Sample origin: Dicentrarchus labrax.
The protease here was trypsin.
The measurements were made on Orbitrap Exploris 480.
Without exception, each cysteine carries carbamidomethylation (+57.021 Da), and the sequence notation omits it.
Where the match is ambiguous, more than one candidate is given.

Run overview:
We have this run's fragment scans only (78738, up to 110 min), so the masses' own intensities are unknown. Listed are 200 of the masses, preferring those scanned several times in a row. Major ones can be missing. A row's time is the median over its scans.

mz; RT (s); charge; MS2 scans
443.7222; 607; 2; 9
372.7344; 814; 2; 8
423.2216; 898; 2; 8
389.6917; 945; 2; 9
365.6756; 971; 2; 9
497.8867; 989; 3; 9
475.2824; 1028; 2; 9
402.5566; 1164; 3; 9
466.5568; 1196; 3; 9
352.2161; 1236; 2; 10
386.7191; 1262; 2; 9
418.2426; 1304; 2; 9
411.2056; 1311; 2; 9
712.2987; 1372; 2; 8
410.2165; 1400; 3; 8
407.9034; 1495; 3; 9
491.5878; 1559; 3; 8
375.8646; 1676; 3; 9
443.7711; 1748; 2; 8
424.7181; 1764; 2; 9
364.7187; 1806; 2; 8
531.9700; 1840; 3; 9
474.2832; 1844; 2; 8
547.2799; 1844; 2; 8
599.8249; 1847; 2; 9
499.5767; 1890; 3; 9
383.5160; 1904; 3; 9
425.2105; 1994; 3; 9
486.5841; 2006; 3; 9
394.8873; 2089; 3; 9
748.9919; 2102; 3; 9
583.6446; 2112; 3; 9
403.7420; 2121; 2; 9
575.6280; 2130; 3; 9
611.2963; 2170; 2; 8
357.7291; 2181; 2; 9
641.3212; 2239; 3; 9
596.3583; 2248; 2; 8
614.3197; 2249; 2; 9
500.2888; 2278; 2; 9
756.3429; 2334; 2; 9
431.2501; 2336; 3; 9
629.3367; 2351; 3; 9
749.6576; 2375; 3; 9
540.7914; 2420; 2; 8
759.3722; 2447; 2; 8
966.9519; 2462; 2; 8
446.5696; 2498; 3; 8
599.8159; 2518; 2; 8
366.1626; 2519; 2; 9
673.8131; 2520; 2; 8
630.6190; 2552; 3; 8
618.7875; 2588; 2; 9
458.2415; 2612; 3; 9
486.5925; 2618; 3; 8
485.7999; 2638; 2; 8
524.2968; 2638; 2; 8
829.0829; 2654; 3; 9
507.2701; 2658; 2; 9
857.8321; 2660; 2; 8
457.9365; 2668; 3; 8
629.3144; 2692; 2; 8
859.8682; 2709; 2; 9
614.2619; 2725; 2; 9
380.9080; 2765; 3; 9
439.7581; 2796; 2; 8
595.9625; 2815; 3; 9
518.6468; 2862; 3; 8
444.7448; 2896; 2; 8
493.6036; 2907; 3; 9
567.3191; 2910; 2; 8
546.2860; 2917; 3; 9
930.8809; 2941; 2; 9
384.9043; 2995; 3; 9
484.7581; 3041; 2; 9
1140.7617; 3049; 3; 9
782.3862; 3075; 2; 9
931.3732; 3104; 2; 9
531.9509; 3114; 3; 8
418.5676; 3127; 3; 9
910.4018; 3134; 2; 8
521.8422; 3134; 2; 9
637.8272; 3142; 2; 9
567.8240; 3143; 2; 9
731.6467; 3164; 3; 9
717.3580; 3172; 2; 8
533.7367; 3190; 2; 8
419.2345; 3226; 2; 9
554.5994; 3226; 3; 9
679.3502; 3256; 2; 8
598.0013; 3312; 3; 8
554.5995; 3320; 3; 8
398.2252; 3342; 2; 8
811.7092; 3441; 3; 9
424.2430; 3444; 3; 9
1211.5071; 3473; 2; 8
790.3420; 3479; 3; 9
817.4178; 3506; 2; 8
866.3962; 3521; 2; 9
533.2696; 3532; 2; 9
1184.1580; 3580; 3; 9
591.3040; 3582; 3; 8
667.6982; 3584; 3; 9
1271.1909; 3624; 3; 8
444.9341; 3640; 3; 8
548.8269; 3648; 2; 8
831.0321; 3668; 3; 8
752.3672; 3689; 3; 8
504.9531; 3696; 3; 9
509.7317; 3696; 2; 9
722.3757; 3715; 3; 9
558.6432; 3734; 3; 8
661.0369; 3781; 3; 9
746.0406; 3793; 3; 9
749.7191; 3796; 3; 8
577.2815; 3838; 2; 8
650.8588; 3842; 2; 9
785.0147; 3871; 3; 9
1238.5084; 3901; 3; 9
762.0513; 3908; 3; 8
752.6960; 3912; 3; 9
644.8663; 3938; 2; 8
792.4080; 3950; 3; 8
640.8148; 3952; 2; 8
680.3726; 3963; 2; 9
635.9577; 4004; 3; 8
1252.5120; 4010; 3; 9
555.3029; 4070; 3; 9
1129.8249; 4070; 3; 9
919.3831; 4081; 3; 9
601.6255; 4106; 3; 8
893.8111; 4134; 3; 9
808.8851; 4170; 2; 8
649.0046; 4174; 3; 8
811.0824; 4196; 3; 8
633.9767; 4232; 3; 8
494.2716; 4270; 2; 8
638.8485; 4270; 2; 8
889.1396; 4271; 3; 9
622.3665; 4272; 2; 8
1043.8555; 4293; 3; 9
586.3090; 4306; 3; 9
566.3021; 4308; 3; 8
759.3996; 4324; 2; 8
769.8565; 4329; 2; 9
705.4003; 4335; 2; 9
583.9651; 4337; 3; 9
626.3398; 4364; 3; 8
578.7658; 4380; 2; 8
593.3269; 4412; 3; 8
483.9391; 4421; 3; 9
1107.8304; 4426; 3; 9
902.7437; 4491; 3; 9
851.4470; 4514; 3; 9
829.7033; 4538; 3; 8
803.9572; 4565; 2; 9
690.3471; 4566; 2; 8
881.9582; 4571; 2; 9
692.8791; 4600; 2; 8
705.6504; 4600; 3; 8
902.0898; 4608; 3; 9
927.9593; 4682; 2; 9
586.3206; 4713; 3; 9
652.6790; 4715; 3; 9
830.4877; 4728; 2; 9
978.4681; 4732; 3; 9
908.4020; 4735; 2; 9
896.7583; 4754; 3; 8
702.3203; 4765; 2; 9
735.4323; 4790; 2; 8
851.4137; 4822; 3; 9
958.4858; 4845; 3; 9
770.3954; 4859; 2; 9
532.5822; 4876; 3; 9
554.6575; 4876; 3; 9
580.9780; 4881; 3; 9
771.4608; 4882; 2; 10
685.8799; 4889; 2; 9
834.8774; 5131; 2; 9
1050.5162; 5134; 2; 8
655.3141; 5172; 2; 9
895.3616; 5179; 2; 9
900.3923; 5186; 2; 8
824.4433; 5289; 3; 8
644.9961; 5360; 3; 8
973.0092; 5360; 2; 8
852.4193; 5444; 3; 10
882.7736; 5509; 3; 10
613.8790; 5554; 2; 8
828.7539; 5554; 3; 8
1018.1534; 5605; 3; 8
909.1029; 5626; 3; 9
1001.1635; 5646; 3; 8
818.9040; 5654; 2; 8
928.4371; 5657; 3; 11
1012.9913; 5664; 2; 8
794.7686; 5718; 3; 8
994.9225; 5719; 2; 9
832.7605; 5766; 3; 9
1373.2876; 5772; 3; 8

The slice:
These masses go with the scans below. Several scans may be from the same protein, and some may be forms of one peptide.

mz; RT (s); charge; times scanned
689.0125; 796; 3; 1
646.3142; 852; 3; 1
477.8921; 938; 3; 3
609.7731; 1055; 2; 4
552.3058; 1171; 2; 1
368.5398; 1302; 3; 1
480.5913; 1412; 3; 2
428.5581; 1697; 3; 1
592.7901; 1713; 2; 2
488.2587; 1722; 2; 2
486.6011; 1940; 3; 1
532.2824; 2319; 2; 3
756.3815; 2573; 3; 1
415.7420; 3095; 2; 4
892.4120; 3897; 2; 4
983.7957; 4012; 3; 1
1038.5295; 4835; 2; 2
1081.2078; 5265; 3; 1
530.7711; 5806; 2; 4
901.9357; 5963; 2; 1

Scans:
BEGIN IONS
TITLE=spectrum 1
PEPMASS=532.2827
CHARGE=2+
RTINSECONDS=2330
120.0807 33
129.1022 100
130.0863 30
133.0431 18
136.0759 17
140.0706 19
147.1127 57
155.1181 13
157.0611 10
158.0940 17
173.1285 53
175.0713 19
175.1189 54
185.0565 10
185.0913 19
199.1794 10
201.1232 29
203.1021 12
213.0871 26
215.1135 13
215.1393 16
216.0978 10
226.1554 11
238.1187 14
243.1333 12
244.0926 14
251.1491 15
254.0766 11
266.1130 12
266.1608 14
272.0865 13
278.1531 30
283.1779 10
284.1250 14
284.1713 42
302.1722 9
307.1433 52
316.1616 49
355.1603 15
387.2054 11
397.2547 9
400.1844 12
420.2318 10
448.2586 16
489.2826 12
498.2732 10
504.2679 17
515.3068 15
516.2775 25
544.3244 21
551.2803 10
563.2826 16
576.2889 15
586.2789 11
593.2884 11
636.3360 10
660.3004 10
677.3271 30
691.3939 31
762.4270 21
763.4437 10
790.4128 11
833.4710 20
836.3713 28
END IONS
Putative peptide: ETAAFFIHK [99%]
From: C3/C5 convertase (si:ch1073-280e3.1, A0A8P4GG53)
Labelled peaks:
y1-H2O: 129.1022
y1: 147.1127
y2: 284.1713
imm F: 120.0807
y5: 691.3939
y1-NH3: 130.0863
b2-H2O: 213.0871
y4: 544.3244
y6: 762.4270
y7: 833.4710
b4-H2O: 355.1603
b3-H2O: 284.1250
y2-H2O: 266.1608
a2: 203.1021
y3: 397.2547

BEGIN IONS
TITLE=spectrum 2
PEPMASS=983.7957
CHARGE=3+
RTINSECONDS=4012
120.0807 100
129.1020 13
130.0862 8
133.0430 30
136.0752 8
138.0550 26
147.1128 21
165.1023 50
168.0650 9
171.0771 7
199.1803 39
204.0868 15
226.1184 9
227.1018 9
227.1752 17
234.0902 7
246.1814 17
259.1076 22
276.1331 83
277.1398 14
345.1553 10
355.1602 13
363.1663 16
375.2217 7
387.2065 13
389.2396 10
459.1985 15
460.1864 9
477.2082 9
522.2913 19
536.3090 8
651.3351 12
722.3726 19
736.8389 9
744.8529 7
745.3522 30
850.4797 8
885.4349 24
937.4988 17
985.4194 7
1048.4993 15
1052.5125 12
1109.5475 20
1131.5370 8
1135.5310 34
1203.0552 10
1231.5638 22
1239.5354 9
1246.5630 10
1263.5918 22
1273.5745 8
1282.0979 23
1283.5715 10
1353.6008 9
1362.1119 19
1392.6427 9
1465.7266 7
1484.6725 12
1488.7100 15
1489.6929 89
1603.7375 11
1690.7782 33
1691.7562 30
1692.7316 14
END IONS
Putative peptide: LLCTGGSSAYRDAISCQGDSGGSLFLEK [90%]
From: C3/C5 convertase (si:ch1073-280e3.1, A0A8P4GG53)
Labelled peaks:
imm F: 120.0807
a2: 199.1803
imm C(cam): 133.0430
y25++: 1282.0979
y24++: 1231.5638
b12-H2O: 1263.5918
y1: 147.1128
y11: 1109.5475
y26++: 1362.1119
y9: 937.4988
b2: 227.1752
y1-H2O: 129.1020
b3: 387.2065
y14: 1484.6725
y23++: 1203.0552
y3: 389.2396
y26-NH3++: 1353.6008
imm Y: 136.0752
y25-NH3++: 1273.5745
y4: 536.3090
y1-NH3: 130.0862
b14: 1465.7266
Looks chimeric with: FQSNPQQSYYAEFEVK (2+, m/z 982.95): y2 246.1814, b2 276.1331, b3 363.1663, y3 375.2217, b4 477.2082, y4 522.2913, y5 651.3351, y6 722.3726, y7 885.4349, y8 1048.4993, y9 1135.5310, y12 1488.7100

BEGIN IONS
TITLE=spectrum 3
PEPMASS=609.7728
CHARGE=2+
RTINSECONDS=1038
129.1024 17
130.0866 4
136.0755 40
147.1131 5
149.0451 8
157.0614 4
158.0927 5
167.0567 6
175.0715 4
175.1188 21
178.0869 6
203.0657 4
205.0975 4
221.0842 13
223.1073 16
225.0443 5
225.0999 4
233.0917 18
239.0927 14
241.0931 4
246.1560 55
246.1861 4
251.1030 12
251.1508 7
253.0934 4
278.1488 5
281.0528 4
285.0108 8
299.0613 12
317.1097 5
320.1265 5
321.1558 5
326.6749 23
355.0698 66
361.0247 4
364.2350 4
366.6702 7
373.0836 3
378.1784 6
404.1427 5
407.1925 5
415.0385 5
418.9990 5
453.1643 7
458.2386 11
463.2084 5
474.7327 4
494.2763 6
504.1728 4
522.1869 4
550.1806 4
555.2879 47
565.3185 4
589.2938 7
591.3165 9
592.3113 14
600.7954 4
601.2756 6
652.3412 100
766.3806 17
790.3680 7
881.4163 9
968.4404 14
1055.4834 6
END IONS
Putative peptide: YSSDNPPPDAR [99%]
From: C3/C5 convertase (si:ch1073-280e3.1, A0A8P4GG53)
Labelled peaks:
y6: 652.3412
y2: 246.1560
y5: 555.2879
imm Y: 136.0755
y6++: 326.6749
y1: 175.1188
b2-H2O: 233.0917
y7: 766.3806
a2: 223.1073
y9: 968.4404
b2: 251.1030
y4: 458.2386
y8: 881.4163
b4: 453.1643
y10: 1055.4834
int SDN: 317.1097
int PPPD: 407.1925
b3-H2O: 320.1265
y5++: 278.1488
int SSDN: 404.1427
y1-NH3: 158.0927
b5-NH3: 550.1806
int SS-H2O: 157.0614
int SD: 203.0657
int SS: 175.0715

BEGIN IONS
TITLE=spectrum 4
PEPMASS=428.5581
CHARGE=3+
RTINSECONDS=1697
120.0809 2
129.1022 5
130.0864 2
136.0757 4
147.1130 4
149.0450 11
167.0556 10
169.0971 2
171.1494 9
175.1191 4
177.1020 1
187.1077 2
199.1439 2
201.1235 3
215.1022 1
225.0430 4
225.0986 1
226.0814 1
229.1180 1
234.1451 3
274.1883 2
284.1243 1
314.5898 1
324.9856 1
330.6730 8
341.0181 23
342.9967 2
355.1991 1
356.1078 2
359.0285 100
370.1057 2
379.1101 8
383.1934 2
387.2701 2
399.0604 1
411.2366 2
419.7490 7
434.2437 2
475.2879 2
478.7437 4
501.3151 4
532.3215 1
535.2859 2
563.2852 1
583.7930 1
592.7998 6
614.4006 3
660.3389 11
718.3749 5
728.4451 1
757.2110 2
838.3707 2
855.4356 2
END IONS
Putative peptide: VDLTHGEGAGLSK [90%]
From: C3/C5 convertase (si:ch1073-280e3.1, A0A8P4GG53)
Labelled peaks:
y12++: 592.7998
y8: 718.3749
y1-H2O: 129.1022
y10++: 478.7437
y1: 147.1130
y2: 234.1451
a2: 187.1077
y11++: 535.2859
y9: 855.4356
y1-NH3: 130.0864
y5: 475.2879
b2: 215.1022
y12-H2O++: 583.7930

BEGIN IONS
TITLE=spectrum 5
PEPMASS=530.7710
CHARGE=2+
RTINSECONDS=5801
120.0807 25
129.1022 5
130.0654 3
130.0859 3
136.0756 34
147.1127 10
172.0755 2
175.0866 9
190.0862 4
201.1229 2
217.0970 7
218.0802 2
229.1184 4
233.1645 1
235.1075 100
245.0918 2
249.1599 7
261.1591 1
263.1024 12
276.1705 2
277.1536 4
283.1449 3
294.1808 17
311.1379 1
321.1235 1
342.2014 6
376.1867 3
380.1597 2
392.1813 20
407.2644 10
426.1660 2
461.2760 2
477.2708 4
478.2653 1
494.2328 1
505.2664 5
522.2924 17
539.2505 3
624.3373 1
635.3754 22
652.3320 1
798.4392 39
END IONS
Putative peptide: DFYIDLFK [99%]
From: C3/C5 convertase (si:ch1073-280e3.1, A0A8P4GG53)
Labelled peaks:
a2: 235.1075
y6: 798.4392
imm Y: 136.0756
imm F: 120.0807
y5: 635.3754
int YID: 392.1813
y2: 294.1808
y4: 522.2924
b2: 263.1024
y1: 147.1127
y3: 407.2644
int IDL: 342.2014
y1-H2O: 129.1022
y4-NH3: 505.2664
int ID: 229.1184
y2-NH3: 277.1536
y1-NH3: 130.0859
int DLF: 376.1867
int FY-CO: 283.1449
b4: 539.2505
b2-H2O: 245.0918
int ID-CO: 201.1229
b3: 426.1660
y2-H2O: 276.1705
int FY: 311.1379
int LF-CO: 233.1645
int LF: 261.1591

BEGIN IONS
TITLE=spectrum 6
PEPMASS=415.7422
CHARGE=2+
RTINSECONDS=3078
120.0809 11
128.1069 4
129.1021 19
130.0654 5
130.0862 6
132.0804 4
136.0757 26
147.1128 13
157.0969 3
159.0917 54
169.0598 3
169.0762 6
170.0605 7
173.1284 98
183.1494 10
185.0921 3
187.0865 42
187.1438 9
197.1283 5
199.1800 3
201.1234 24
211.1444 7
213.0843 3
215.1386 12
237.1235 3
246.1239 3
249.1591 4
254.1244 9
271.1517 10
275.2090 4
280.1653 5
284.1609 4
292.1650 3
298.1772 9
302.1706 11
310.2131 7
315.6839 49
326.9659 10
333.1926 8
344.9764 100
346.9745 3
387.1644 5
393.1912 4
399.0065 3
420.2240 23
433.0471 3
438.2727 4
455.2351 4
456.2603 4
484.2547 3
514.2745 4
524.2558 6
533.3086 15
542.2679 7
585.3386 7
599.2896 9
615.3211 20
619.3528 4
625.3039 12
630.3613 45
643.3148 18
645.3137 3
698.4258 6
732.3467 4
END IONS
Putative peptide: SIPLSWK [98%]
From: C3/C5 convertase (si:ch1073-280e3.1, A0A8P4GG53)
Labelled peaks:
a2: 173.1284
imm W: 159.0917
y5++: 315.6839
y5: 630.3613
b2: 201.1234
y3: 420.2240
y1-H2O: 129.1021
y4: 533.3086
y1: 147.1128
int IP-CO: 183.1494
b3: 298.1772
y2: 333.1926
int IP: 211.1444
y1-NH3: 130.0862
b3-H2O: 280.1653
int PLSW: 484.2547

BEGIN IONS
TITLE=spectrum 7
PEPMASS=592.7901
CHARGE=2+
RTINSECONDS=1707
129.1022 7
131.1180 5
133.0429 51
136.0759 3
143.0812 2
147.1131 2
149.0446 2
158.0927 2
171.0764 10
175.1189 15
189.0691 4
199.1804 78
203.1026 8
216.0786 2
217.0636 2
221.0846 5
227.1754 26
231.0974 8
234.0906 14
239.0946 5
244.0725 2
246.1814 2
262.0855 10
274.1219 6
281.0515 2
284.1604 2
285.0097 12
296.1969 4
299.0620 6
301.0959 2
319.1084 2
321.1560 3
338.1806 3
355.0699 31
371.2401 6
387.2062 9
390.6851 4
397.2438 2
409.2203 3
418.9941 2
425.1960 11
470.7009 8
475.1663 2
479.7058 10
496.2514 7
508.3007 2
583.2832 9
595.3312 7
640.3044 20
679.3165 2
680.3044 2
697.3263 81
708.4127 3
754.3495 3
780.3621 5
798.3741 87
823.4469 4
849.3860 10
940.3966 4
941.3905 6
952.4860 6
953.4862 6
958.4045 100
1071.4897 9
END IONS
Against scan 2, this peptide measures about 1764.80 Da lighter. The peaks in common include scan 2's b2 and b3. Moved by the same mass, divided by the ion's charge: scan 2's y26++ to 479.7058 (y9++ here).
Putative peptide: LLCTGGSSAYR [99%]
From: C3/C5 convertase (si:ch1073-280e3.1, A0A8P4GG53)
Labelled peaks:
y9: 958.4045
y8: 798.3741
y7: 697.3263
a2: 199.1804
imm C(cam): 133.0429
b2: 227.1754
y6: 640.3044
y1: 175.1189
int CT-CO: 234.0906
y9++: 479.7058
int CT: 262.0855
b3: 387.2062
y10: 1071.4897
y5: 583.2832
y9-H2O++: 470.7009
y4: 496.2514
int LC: 274.1219
y8-H2O: 780.3621
y8-H2O++: 390.6851
y9-H2O: 940.3966
y2: 338.1806
y3: 409.2203
imm Y: 136.0759
y2-NH3: 321.1560
int CTG: 319.1084
y7-NH3: 680.3044
int CTG-H2O: 301.0959
y1-NH3: 158.0927
y7-H2O: 679.3165

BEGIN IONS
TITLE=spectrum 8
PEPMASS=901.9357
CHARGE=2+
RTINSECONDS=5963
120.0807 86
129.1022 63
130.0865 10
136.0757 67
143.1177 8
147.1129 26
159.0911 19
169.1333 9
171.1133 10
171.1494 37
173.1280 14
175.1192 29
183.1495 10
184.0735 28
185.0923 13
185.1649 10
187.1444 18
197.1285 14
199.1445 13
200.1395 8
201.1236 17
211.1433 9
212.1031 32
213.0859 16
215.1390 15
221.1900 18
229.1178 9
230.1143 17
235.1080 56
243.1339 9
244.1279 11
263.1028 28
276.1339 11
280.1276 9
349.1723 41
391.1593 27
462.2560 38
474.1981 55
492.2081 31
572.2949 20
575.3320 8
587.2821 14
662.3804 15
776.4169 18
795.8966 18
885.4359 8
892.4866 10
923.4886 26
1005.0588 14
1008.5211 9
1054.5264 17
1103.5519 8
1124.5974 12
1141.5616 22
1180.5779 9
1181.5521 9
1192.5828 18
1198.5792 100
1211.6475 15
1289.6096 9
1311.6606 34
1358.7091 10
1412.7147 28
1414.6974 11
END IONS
Putative peptide: DFQTLGSMFNSIISDK [99%]
From: C3/C5 convertase (si:ch1073-280e3.1, A0A8P4GG53)
Labelled peaks:
y11: 1198.5792
imm F: 120.0807
y1-H2O: 129.1022
a2: 235.1080
b4-H2O: 474.1981
y3: 349.1723
y4: 462.2560
y12: 1311.6606
int QT-H2O: 212.1031
b4: 492.2081
y13: 1412.7147
b2: 263.1028
b3: 391.1593
y1: 147.1129
y8: 923.4886
y10: 1141.5616
y7: 776.4169
int TL-CO: 187.1444
y9: 1054.5264
int SI: 201.1236
int QT: 230.1143
int TL: 215.1390
y6: 662.3804
int SI-CO: 173.1280
int TL-H2O: 197.1285
b5-H2O: 587.2821
y2-H2O: 244.1279
int FQ: 276.1339
int LG: 171.1133
y1-NH3: 130.0865
y11-NH3: 1181.5521
y11-H2O: 1180.5779
int LG-CO: 143.1177

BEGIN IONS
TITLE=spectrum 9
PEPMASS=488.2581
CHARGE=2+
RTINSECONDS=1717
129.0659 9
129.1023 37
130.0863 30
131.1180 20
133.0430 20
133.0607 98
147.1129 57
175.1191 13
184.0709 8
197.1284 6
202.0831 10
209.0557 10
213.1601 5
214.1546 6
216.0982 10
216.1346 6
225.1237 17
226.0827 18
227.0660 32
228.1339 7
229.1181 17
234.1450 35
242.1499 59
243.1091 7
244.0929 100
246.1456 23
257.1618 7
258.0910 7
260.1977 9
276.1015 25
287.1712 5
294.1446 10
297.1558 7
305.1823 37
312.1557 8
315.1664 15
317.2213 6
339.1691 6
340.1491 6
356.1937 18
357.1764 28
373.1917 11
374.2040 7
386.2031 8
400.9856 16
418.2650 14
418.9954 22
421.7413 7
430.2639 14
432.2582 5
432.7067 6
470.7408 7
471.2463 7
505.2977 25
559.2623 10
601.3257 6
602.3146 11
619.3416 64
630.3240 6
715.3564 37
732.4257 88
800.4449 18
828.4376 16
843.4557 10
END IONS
Putative peptide: DQLNSLASK [99%]
From: C3/C5 convertase (si:ch1073-280e3.1, A0A8P4GG53)
Labelled peaks:
b2: 244.0929
y7: 732.4257
y6: 619.3416
int QL: 242.1499
y1: 147.1129
y3: 305.1823
y1-H2O: 129.1023
y2: 234.1450
b2-NH3: 227.0660
y1-NH3: 130.0863
b3: 357.1764
y5: 505.2977
int QLN: 356.1937
b2-H2O: 226.0827
int LNS: 315.1664
y4: 418.2650
y6-NH3: 602.3146
y8-NH3: 843.4557
a2: 216.0982
int NS: 202.0831
int NS-H2O: 184.0709
int NSLA: 386.2031
int LN: 228.1339
int LNS-H2O: 297.1558
y8-H2O++: 421.7413
y2-H2O: 216.1346
b3-H2O: 339.1691
y6-H2O: 601.3257
int QL-CO: 214.1546
b3-NH3: 340.1491
y3-H2O: 287.1712

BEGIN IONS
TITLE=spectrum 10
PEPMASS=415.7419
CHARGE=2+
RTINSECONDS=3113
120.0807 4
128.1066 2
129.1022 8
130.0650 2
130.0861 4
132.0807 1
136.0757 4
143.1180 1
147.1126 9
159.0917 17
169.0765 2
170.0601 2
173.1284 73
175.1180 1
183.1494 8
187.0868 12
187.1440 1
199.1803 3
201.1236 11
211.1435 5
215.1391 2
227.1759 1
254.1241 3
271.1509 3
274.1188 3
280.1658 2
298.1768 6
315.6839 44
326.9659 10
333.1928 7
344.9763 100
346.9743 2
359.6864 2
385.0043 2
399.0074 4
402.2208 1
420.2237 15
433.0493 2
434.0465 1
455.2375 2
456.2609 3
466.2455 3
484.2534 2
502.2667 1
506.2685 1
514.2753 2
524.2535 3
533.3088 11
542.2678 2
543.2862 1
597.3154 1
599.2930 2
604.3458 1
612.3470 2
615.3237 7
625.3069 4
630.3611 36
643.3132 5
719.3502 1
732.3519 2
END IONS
The same precursor as scan 6. The peaks in common include that scan's b2, b3, y1, y2, y3, y4, y5 and y5++.
Putative peptide: SIPLSWK [85%]
From: C3/C5 convertase (si:ch1073-280e3.1, A0A8P4GG53)
Labelled peaks:
a2: 173.1284
y5++: 315.6839
y5: 630.3611
imm W: 159.0917
y3: 420.2237
y4: 533.3088
b2: 201.1236
y1: 147.1126
int IP-CO: 183.1494
y1-H2O: 129.1022
y2: 333.1928
b3: 298.1768
int IP: 211.1435
y1-NH3: 130.0861
int SW: 274.1188
b3-H2O: 280.1658
int PLSW: 484.2534
y5-H2O: 612.3470

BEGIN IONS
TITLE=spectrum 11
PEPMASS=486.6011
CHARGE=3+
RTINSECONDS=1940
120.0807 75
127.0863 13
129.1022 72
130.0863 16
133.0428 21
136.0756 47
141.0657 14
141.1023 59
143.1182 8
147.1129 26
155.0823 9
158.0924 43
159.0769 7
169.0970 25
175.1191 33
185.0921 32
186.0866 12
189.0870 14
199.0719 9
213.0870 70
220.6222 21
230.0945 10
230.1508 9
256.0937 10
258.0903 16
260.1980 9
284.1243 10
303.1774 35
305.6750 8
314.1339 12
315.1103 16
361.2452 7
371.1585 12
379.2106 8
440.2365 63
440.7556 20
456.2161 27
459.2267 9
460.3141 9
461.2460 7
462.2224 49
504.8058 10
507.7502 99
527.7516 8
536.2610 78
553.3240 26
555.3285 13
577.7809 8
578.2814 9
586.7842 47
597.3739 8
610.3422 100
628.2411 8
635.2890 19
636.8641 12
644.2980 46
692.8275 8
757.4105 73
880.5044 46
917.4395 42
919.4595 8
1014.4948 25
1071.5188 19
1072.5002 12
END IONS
Putative peptide: NAYTKPWHVTLK [99%]
From: C3/C5 convertase (si:ch1073-280e3.1, A0A8P4GG53)
Labelled peaks:
y1-H2O: 129.1022
imm Y: 136.0756
y7: 880.5044
a2: 158.0924
y1: 147.1129
y7++: 440.7556
y1-NH3: 130.0863
y9++: 555.3285
y10++: 636.8641
b2: 186.0866
y8++: 504.8058
y2: 260.1980
y4: 460.3141
y5: 597.3739
y3: 361.2452

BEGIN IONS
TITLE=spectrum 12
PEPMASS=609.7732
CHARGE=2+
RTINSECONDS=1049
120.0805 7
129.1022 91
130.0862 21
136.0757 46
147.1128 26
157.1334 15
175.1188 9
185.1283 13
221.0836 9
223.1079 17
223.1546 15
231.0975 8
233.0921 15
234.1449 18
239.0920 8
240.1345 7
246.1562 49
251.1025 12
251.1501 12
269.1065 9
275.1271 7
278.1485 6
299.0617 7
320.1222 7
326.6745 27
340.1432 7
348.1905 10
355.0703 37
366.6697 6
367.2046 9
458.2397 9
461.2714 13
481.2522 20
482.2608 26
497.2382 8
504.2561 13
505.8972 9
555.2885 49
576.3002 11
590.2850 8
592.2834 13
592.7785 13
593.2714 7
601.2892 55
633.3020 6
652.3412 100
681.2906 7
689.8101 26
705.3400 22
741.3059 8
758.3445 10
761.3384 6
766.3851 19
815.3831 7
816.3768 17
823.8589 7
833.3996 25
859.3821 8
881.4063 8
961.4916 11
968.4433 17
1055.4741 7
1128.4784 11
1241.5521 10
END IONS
Same precursor as scan 3 and at about the same time. Recurring here: scan 3's y5, y5++, y6, y6++, y7, y8, y9 and y10.
Putative peptide: YSSDNPPPDAR [99%]
From: C3/C5 convertase (si:ch1073-280e3.1, A0A8P4GG53)
Labelled peaks:
y6: 652.3412
y5: 555.2885
y2: 246.1562
imm Y: 136.0757
y6++: 326.6745
y7: 766.3851
y9: 968.4433
a2: 223.1079
b2-H2O: 233.0921
b2: 251.1025
y1: 175.1188
y4: 458.2397
y8: 881.4063
y10: 1055.4741
b3-H2O: 320.1222
y5++: 278.1485

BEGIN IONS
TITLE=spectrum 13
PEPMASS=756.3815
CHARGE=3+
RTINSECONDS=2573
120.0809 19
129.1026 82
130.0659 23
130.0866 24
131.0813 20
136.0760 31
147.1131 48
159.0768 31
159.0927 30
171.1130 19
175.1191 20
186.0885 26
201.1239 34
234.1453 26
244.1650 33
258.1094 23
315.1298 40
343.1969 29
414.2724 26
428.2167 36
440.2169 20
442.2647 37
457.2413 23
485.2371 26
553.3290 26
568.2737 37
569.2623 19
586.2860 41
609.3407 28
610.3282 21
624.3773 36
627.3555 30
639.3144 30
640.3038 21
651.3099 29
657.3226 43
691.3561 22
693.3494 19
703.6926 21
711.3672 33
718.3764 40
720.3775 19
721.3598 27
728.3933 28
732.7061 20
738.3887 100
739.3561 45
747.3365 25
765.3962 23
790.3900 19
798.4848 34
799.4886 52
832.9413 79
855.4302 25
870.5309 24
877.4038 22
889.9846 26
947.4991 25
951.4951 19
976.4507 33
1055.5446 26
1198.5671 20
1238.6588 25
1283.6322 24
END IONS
Against scan 4, the neutral mass is about 983.47 Da heavier. The peaks in common include scan 4's y1, y2, y8 and y9. Shifted by that mass: scan 4's b2 to 1198.5671 (b11 here).
Putative peptide: ASTDDLPQRVDLTHGEGAGLSK [90%]
From: C3/C5 convertase (si:ch1073-280e3.1, A0A8P4GG53)
Labelled peaks:
y1-H2O: 129.1026
y16++: 832.9413
y1: 147.1131
y8: 718.3764
int GEGA: 315.1298
y9++: 428.2167
y14-H2O++: 711.3672
b2: 159.0768
y2: 234.1453
int GAG: 186.0885
y9: 855.4302
y1-NH3: 130.0866
int EGA: 258.1094
y20+++: 703.6926
a2: 131.0813
y21+++: 732.7061
b11: 1198.5671
y14++: 720.3775

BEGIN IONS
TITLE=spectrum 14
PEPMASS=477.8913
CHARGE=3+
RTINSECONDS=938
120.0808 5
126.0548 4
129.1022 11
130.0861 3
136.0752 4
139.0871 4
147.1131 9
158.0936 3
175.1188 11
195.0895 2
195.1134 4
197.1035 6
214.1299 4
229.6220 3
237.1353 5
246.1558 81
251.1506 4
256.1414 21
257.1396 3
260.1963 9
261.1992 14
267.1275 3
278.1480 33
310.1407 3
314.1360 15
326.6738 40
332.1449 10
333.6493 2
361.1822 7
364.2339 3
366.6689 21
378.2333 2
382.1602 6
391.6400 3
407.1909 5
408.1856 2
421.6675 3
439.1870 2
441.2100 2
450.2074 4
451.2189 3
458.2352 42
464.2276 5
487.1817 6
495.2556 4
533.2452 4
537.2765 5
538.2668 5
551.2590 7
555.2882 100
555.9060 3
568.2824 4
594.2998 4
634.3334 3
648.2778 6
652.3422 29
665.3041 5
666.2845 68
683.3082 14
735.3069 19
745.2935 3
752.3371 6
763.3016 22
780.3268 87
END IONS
Relative to scan 12, this peptide measures about 213.12 Da heavier. The peaks in common include scan 12's y1, y2, y4, y5, y5++, y6 and y6++. Shifted by that mass: scan 12's b2 to 464.2276 (b4 here).
Putative peptide: GRYSSDNPPPDAR [99%]
From: C3/C5 convertase (si:ch1073-280e3.1, A0A8P4GG53)
Labelled peaks:
y5: 555.2882
b7: 780.3268
y2: 246.1558
b6: 666.2845
y4: 458.2352
y6++: 326.6738
y5++: 278.1480
y6: 652.3422
b7-NH3: 763.3016
y1: 175.1188
b5: 551.2590
y3: 361.1822
a7: 752.3371
b2-NH3: 197.1035
b6-H2O: 648.2778
int PPPD: 407.1909
y5-H2O: 537.2765
y5-NH3: 538.2668
b4: 464.2276
int PP: 195.1134
imm Y: 136.0752
b5-H2O: 533.2452
b2: 214.1299
y1-NH3: 158.0936
int PPD: 310.1407
b5-H2O++: 267.1275
y4++: 229.6220
y6-H2O: 634.3334
y8++: 441.2100
b6++: 333.6493

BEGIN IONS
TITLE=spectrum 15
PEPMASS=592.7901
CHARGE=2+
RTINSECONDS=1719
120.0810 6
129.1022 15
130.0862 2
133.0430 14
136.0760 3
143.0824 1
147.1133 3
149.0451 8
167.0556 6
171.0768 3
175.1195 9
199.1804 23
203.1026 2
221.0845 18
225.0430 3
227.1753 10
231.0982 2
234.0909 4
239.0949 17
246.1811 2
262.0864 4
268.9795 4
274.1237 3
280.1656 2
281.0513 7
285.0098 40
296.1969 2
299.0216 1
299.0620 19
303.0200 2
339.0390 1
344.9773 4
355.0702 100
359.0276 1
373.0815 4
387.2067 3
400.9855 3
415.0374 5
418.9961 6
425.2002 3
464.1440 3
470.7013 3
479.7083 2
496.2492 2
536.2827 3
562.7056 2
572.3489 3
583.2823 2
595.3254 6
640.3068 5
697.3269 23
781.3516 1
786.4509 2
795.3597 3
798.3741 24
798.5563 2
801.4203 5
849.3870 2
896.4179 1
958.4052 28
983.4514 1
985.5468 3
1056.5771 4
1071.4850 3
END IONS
The same precursor as scan 7 and at about the same time. Shared peaks include that scan's y4, y5, y6, y7, y8, y9, y9++ and y10.
Putative peptide: LLCTGGSSAYR [99%]
From: C3/C5 convertase (si:ch1073-280e3.1, A0A8P4GG53)
Labelled peaks:
y9: 958.4052
y8: 798.3741
y7: 697.3269
a2: 199.1804
imm C(cam): 133.0430
b2: 227.1753
y1: 175.1195
y6: 640.3068
y9-H2O++: 470.7013
imm Y: 136.0760
y10: 1071.4850
b3: 387.2067
y5: 583.2823
y9++: 479.7083
y4: 496.2492
y8-NH3: 781.3516

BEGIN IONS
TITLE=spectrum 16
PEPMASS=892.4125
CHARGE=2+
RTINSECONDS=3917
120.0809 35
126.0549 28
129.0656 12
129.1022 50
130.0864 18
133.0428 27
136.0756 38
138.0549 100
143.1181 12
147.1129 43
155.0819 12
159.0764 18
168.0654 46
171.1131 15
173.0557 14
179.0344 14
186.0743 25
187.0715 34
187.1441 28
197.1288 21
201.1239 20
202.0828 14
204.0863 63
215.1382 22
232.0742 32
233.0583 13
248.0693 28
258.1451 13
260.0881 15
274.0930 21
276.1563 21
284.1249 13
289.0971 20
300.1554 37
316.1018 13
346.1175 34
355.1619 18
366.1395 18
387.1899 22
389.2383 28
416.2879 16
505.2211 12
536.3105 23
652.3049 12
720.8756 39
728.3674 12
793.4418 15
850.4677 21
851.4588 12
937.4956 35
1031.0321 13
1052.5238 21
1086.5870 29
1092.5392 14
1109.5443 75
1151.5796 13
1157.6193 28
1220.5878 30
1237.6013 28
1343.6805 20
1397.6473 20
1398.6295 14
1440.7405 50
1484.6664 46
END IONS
Relative to scan 2, the neutral mass is about 1165.55 Da lighter. The peaks in common include scan 2's y1, y3, y4, y9, y11 and y14.
Putative peptide: DAISCQGDSGGSLFLEK [99%]
From: C3/C5 convertase (si:ch1073-280e3.1, A0A8P4GG53)
Labelled peaks:
y11: 1109.5443
y1-H2O: 129.1022
y14: 1484.6664
y1: 147.1129
b3: 300.1554
imm F: 120.0809
y9: 937.4956
int CQG: 346.1175
b2: 187.0715
y12-NH3: 1220.5878
y12: 1237.6013
y3: 389.2383
imm C(cam): 133.0428
y4: 536.3105
b4: 387.1899
y10: 1052.5238
y8: 850.4677
y2: 276.1563
y13: 1397.6473
a2: 159.0764
y1-NH3: 130.0864
int GDS: 260.0881
y7: 793.4418
int SGG: 202.0828
y11-NH3: 1092.5392
y2-H2O: 258.1451

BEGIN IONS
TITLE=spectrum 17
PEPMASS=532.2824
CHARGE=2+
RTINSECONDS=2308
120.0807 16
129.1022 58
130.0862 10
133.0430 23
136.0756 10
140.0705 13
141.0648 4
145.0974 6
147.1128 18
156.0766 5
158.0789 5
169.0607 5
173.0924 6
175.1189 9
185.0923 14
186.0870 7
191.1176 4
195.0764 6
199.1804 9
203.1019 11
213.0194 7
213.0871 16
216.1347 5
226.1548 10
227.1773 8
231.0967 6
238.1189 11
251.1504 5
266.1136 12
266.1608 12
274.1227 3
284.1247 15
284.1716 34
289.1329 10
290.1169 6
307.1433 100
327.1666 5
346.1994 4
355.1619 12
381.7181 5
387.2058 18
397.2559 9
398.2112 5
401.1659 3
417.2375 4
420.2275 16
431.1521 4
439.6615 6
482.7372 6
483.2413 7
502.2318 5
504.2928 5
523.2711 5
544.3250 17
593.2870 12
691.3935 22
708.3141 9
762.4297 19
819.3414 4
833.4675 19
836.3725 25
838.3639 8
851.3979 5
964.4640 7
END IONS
The same precursor as scan 1 and at about the same time. The peaks in common include that scan's y1, y2, y3, y4, y5, y6 and y7.
Putative peptide: ETAAFFIHK [99%]
From: C3/C5 convertase (si:ch1073-280e3.1, A0A8P4GG53)
Labelled peaks:
y1-H2O: 129.1022
y2: 284.1716
y5: 691.3935
y6: 762.4297
y7: 833.4675
y1: 147.1128
y4: 544.3250
imm F: 120.0807
b2-H2O: 213.0871
b3-H2O: 284.1247
b4-H2O: 355.1619
y2-H2O: 266.1608
a2: 203.1019
y1-NH3: 130.0862
y3: 397.2559
b2: 231.0967
y6++: 381.7181
b5-H2O: 502.2318
y5++: 346.1994
y7++: 417.2375

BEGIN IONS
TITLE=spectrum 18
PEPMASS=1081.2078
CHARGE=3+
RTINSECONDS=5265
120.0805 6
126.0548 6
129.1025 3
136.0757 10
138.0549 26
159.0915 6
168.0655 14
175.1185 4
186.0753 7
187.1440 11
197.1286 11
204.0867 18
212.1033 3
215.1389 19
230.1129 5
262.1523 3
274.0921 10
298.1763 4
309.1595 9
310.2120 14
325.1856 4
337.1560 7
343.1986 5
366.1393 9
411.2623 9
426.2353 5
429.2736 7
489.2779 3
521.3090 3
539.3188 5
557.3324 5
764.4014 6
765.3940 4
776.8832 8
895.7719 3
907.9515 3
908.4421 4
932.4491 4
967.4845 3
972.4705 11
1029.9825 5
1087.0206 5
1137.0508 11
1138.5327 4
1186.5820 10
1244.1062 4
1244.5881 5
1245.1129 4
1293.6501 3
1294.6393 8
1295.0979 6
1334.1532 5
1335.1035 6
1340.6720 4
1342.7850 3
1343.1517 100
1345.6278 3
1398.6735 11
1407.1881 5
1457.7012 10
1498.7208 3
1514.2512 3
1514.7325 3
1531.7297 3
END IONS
Putative peptide: LTLTQPTDVTLDEYVPDRLLCTGGSSAYR [99%]
From: C3/C5 convertase (si:ch1073-280e3.1, A0A8P4GG53)
Labelled peaks:
y24++: 1343.1517
b2: 215.1389
b3-H2O: 310.2120
y17++: 972.4705
y25-NH3++: 1398.6735
y20++: 1137.0508
b2-H2O: 197.1286
a2: 187.1440
y21++: 1186.5820
y26++: 1457.7012
imm Y: 136.0757
b4-H2O: 411.2623
y23++: 1294.6393
y14++: 776.8832
b4: 429.2736
b5-H2O: 539.3188
int TQ: 230.1129
y18++: 1029.9825
b5: 557.3324
int LTQ: 343.1986
y25++: 1407.1881
y24-H2O++: 1334.1532
int LTQ-H2O: 325.1856
y22++: 1244.1062
y1: 175.1185
y12: 1340.6720
y16++: 907.9515
y27++: 1514.2512
int TQ-H2O: 212.1033

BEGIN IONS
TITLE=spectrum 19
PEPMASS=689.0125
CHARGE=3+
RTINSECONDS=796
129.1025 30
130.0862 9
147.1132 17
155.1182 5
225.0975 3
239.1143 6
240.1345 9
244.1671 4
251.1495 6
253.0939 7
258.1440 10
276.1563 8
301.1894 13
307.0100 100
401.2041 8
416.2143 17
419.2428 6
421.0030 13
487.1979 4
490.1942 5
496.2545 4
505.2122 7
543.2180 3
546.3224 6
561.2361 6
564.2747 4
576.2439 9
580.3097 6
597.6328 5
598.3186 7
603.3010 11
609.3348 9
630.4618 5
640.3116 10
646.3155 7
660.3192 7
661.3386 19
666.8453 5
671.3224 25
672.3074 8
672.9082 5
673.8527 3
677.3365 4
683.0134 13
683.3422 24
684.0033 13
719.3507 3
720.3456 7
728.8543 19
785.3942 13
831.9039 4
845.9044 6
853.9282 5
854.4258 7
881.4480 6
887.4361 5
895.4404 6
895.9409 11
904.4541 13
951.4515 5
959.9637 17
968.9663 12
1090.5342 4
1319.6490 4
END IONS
Putative peptide: KETHIHTQSQRPSCVEK [99%]
From: C3/C5 convertase (si:ch1073-280e3.1, A0A8P4GG53)
Labelled peaks:
y1-H2O: 129.1025
precursor-NH3+++: 683.3422
y12++: 728.8543
b16++: 959.9637
y1: 147.1132
y13++: 785.3942
precursor-H2O+++: 683.0134
y15++: 904.4541
y16++: 968.9663
y15-NH3++: 895.9409
y15+++: 603.3010
b2: 258.1440
b2-H2O: 240.1345
y1-NH3: 130.0862
b5: 609.3348
y2: 276.1563
y16+++: 646.3155
y14++ M+1: 854.4258
y11++: 660.3192
y12-NH3++: 720.3456
b15++: 895.4404
b14++: 845.9044
y14++: 853.9282
b16-NH3++: 951.4515
b4: 496.2545
y11: 1319.6490
y9: 1090.5342
b11++: 673.8527
y6: 719.3507

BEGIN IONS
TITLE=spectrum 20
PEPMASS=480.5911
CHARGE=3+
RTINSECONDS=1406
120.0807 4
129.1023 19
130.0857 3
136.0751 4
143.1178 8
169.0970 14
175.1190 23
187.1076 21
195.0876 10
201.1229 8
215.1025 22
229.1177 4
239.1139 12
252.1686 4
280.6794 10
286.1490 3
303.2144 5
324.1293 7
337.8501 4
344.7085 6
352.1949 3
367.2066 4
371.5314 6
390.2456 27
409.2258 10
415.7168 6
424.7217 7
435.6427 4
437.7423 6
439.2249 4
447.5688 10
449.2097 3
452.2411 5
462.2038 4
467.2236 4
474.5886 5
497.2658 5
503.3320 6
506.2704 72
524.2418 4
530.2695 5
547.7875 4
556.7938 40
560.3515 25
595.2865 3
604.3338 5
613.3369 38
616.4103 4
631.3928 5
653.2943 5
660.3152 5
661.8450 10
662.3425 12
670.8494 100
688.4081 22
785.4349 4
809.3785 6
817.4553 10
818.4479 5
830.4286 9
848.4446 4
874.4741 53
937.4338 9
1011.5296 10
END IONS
Against scan 4, this peptide measures about 156.10 Da heavier. Shared peaks include that scan's b2. Shifted by that mass: scan 4's y1 to 303.2144 (y2 here), y2 to 390.2456 (y3 here), y5 to 631.3928 (y6 here), y8 to 874.4741 (y9 here), y9 to 1011.5296 (y10 here).
Putative peptide: VDLTHGEGAGLSKR [99%]
From: C3/C5 convertase (si:ch1073-280e3.1, A0A8P4GG53)
Labelled peaks:
y13++: 670.8494
y10++: 506.2704
y9: 874.4741
y11++: 556.7938
y12++: 613.3369
y3: 390.2456
y5: 560.3515
y1: 175.1190
y7: 688.4081
b2: 215.1025
a2: 187.1076
y13-NH3++: 662.3425
int TH: 239.1139
y13-H2O++: 661.8450
int HG: 195.0876
y13+++: 447.5688
y5++: 280.6794
y8++: 409.2258
y8: 817.4553
y10: 1011.5296
b10: 937.4338
int LS: 201.1229
int HGE: 324.1293
b8: 809.3785
y11+++: 371.5314
y7++: 344.7085
y9++: 437.7423
y4: 503.3320
y6: 631.3928
y12-H2O++: 604.3338
precursor-H2O+++: 474.5886
y2: 303.2144
y10-H2O++: 497.2658
y4++: 252.1686
int DL: 229.1177
y11-H2O++: 547.7875
int DLTH: 467.2236
int LTH: 352.1949

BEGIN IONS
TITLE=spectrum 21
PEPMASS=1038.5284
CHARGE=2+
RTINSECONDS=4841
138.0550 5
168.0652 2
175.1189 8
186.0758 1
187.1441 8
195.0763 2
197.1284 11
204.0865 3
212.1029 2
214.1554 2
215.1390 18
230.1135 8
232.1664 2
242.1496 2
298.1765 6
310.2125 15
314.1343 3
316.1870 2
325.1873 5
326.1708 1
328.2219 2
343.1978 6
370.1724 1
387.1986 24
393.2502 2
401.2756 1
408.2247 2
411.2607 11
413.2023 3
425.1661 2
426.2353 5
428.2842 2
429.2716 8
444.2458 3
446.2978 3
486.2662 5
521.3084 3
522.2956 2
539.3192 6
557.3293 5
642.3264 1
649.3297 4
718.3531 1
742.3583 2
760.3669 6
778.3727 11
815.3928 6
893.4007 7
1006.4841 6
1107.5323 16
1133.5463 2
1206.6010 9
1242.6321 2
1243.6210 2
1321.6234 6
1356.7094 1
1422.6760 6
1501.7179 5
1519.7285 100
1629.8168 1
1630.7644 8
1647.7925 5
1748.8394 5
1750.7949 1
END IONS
Relative to scan 18, the neutral mass is about 1165.56 Da lighter. The peaks in common include that scan's b2, b4, b5 and y1. Shifted by that mass, divided by the ion's charge: that scan's y24++ to 760.3669 (y13++ here).
Putative peptide: LTLTQPTDVTLDEYVPDR [99%]
From: C3/C5 convertase (si:ch1073-280e3.1, A0A8P4GG53)
Labelled peaks:
y13: 1519.7285
y3: 387.1986
b2: 215.1390
y9: 1107.5323
b3-H2O: 310.2125
b2-H2O: 197.1284
b4-H2O: 411.2607
y6: 778.3727
y10: 1206.6010
a2: 187.1441
y1: 175.1189
b4: 429.2716
int TQ: 230.1135
y14-NH3: 1630.7644
y7: 893.4007
y14-H2O++: 815.3928
b5-H2O: 539.3192
y13++: 760.3669
y12: 1422.6760
int LTQ: 343.1978
y11: 1321.6234
int TLT-H2O: 298.1765
y8: 1006.4841
y15: 1748.8394
y14: 1647.7925
int LTQ-H2O: 325.1873
b5: 557.3293
y4: 486.2662
y13-H2O: 1501.7179
y5: 649.3297
int TLTQ: 444.2458
int PTDV: 413.2023
int PTD: 314.1343
int TLT: 316.1870
b3: 328.2219
int TQ-H2O: 212.1029
y3-NH3: 370.1724
a4: 401.2756

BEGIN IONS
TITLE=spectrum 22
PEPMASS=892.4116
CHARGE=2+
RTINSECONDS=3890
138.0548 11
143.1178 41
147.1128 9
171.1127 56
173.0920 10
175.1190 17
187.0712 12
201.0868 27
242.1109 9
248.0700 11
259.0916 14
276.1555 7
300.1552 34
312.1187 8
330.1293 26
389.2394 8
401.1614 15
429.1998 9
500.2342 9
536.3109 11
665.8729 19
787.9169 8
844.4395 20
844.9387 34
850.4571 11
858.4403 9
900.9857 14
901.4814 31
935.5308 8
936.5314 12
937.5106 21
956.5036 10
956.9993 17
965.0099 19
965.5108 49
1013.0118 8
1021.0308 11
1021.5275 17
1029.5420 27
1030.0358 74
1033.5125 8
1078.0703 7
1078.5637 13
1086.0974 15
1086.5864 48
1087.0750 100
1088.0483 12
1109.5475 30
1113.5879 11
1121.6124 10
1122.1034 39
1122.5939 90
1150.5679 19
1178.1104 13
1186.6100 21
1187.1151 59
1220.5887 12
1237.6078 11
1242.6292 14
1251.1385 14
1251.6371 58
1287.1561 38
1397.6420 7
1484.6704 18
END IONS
The same precursor as scan 16 and at about the same time. The peaks in common include that scan's y1, y2, y3, y4, y11, y12, y13 and y14.
Putative peptide: DAISCQGDSGGSLFLEK [90%]
From: C3/C5 convertase (si:ch1073-280e3.1, A0A8P4GG53)
Labelled peaks:
b3: 300.1552
y11: 1109.5475
y14: 1484.6704
b2: 187.0712
y12-NH3: 1220.5887
y4: 536.3109
y12: 1237.6078
y1: 147.1128
y3: 389.2394
y2: 276.1555
y13: 1397.6420

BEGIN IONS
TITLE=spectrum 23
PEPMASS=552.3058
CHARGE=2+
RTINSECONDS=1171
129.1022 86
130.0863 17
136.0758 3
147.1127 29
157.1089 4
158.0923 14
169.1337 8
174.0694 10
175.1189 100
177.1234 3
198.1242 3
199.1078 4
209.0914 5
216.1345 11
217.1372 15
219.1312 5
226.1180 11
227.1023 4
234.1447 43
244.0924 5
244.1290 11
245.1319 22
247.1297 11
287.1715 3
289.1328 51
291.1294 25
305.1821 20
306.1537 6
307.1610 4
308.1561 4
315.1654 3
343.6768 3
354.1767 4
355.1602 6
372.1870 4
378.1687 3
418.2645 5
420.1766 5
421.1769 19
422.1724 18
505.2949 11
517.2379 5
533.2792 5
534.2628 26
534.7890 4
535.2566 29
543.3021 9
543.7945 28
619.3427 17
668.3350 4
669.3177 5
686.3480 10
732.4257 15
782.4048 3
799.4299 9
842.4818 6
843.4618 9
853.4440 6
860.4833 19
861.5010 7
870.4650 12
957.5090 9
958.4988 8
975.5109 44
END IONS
Compared with scan 9, the neutral mass is about 128.10 Da heavier. Shared peaks include that scan's y1, y2, y3, y4, y5, y6 and y7. Shifted by that mass: that scan's b2 to 372.1870 (b3 here).
Putative peptide: KDQLNSLASK [99%]
From: C3/C5 convertase (si:ch1073-280e3.1, A0A8P4GG53)
Labelled peaks:
y1-H2O: 129.1022
y9: 975.5109
y2: 234.1447
y1: 147.1127
precursor-NH3++: 543.7945
y3: 305.1821
y8: 860.4833
y6: 619.3427
y1-NH3: 130.0863
y7: 732.4257
b8: 870.4650
a2: 216.1345
y5: 505.2949
b2-H2O: 226.1180
b2: 244.1290
b6: 686.3480
y8-NH3: 843.4618
precursor-H2O++: 543.3021
b7: 799.4299
b8-NH3: 853.4440
b3-NH3: 355.1602
y4: 418.2645
b6-NH3: 669.3177
int DQ: 244.0924
b6-H2O: 668.3350
b2-NH3: 227.1023
b3: 372.1870
b3-H2O: 354.1767
int LNS: 315.1654
b7-NH3: 782.4048
y3-H2O: 287.1715
b6++: 343.6768

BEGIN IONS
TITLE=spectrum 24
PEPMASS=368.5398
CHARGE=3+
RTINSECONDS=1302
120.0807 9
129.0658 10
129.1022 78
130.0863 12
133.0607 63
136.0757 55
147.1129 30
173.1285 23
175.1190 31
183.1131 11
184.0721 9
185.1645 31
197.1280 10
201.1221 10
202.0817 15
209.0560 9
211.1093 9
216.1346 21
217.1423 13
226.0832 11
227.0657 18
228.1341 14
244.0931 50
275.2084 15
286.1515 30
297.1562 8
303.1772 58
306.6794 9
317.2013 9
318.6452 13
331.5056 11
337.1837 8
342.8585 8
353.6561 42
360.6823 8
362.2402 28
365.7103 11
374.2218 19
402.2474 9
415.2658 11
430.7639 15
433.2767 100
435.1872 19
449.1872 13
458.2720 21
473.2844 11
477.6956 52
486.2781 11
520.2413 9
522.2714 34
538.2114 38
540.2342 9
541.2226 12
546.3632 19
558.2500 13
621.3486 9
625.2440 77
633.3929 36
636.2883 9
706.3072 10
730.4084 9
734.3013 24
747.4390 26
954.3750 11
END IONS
Relative to scan 9, the neutral mass is about 128.10 Da heavier. The peaks in common include that scan's b2 and y1. Shifted by that mass: that scan's y2 to 362.2402 (y3 here), y3 to 433.2767 (y4 here), y4 to 546.3632 (y5 here), y5 to 633.3929 (y6 here), y6 to 747.4390 (y7 here).
Putative peptide: DQLNSLASKK [99%]
From: C3/C5 convertase (si:ch1073-280e3.1, A0A8P4GG53)
Labelled peaks:
y4: 433.2767
y1-H2O: 129.1022
b2: 244.0931
y6: 633.3929
y1: 147.1129
y3: 362.2402
y7: 747.4390
y7++: 374.2218
y5: 546.3632
b2-NH3: 227.0657
y8++: 430.7639
y2: 275.2084
y4++: 217.1423
b5: 558.2500
y1-NH3: 130.0863
b5-NH3: 541.2226
y7-NH3++: 365.7103
b2-H2O: 226.0832
y9-NH3++: 486.2781
y4-H2O: 415.2658
y7-NH3: 730.4084
y6++: 317.2013

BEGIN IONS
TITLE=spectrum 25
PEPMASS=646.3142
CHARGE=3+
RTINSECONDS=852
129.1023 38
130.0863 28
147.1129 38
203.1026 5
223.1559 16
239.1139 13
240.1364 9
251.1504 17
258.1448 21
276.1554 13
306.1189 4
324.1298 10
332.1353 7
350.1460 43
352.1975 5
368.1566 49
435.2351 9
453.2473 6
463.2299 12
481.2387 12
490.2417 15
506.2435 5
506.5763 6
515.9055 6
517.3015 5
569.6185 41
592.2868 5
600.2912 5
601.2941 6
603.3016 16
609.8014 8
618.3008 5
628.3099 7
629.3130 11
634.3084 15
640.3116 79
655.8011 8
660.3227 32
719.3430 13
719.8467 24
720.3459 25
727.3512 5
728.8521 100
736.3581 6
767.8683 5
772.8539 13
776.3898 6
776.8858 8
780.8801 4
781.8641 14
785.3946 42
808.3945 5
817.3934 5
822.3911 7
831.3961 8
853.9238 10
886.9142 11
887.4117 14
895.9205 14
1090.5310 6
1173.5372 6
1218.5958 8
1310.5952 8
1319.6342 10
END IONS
Relative to scan 19, this peptide measures about 128.09 Da lighter. Recurring here: scan 19's y2, y9, y11, y11++, y12++, y13++, y14++ and y15+++. Shifted by that mass, divided by the ion's charge: scan 19's b4 to 368.1566 (b3 here), b5 to 481.2387 (b4 here), b11++ to 609.8014 (b10++ here), b14++ to 781.8641 (b13++ here), b15++ to 831.3961 (b14++ here).
Putative peptide: ETHIHTQSQRPSCVEK [99%]
From: C3/C5 convertase (si:ch1073-280e3.1, A0A8P4GG53)
Labelled peaks:
y12++: 728.8521
precursor-H2O+++: 640.3116
b3: 368.1566
b3-H2O: 350.1460
y13++: 785.3946
y14+++: 569.6185
y1: 147.1129
y1-H2O: 129.1023
y11++: 660.3227
y1-NH3: 130.0863
y12-NH3++: 720.3459
y12-H2O++: 719.8467
y2-H2O: 258.1448
int HI: 251.1504
y15+++: 603.3016
int HI-CO: 223.1559
b15++: 895.9205
b15-NH3++: 887.4117
b13++: 781.8641
b6: 719.3430
y2: 276.1554
b13-H2O++: 772.8539
int TH: 239.1139
b4: 481.2387
b4-H2O: 463.2299
b15-H2O++: 886.9142
y11: 1319.6342
y14++: 853.9238
b14++: 831.3961
b10++: 609.8014
b10: 1218.5958
y13-NH3++: 776.8858
b14-H2O++: 822.3911
b10-NH3++: 601.2941
y13-H2O++: 776.3898
y9: 1090.5310
a4: 453.2473
b5-H2O: 600.2912
b5: 618.3008
int THI: 352.1975
a2: 203.1026

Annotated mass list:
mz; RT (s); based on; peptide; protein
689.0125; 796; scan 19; KETHIHTQSQRPSCVEK; C3/C5 convertase (A0A8P4GG53)
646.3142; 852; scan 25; ETHIHTQSQRPSCVEK; C3/C5 convertase (A0A8P4GG53)
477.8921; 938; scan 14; GRYSSDNPPPDAR; C3/C5 convertase (A0A8P4GG53)
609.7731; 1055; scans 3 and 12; YSSDNPPPDAR; C3/C5 convertase (A0A8P4GG53)
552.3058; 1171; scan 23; KDQLNSLASK; C3/C5 convertase (A0A8P4GG53)
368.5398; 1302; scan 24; DQLNSLASKK; C3/C5 convertase (A0A8P4GG53)
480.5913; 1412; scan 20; VDLTHGEGAGLSKR; C3/C5 convertase (A0A8P4GG53)
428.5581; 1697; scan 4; VDLTHGEGAGLSK; C3/C5 convertase (A0A8P4GG53)
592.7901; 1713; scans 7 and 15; LLCTGGSSAYR; C3/C5 convertase (A0A8P4GG53)
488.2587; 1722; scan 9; DQLNSLASK; C3/C5 convertase (A0A8P4GG53)
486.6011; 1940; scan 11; NAYTKPWHVTLK; C3/C5 convertase (A0A8P4GG53)
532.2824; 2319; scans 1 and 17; ETAAFFIHK; C3/C5 convertase (A0A8P4GG53)
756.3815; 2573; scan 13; ASTDDLPQRVDLTHGEGAGLSK; C3/C5 convertase (A0A8P4GG53)
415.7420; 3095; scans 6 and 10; SIPLSWK; C3/C5 convertase (A0A8P4GG53)
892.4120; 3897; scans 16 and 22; DAISCQGDSGGSLFLEK; C3/C5 convertase (A0A8P4GG53)
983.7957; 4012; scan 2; LLCTGGSSAYRDAISCQGDSGGSLFLEK; C3/C5 convertase (A0A8P4GG53)
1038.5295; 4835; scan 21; LTLTQPTDVTLDEYVPDR; C3/C5 convertase (A0A8P4GG53)
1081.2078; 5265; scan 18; LTLTQPTDVTLDEYVPDRLLCTGGSSAYR; C3/C5 convertase (A0A8P4GG53)
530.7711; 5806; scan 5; DFYIDLFK; C3/C5 convertase (A0A8P4GG53)
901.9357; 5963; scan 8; DFQTLGSMFNSIISDK; C3/C5 convertase (A0A8P4GG53)

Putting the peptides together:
- Scans 1, 2, 3, 4, 5, 6, 7, 8, 9, 10, 11, 12, 13, 14, 15, 16, 17, 18, 19, 20, 21, 22, 23, 24 and 25: 20 peptides of C3/C5 convertase (si:ch1073-280e3.1, A0A8P4GG53). These scans cover residues 445-455, 466-481, 503-514, 540-562, 595-601, 636-644, 652-668, 671-716 and 742-762 of its 782 residues.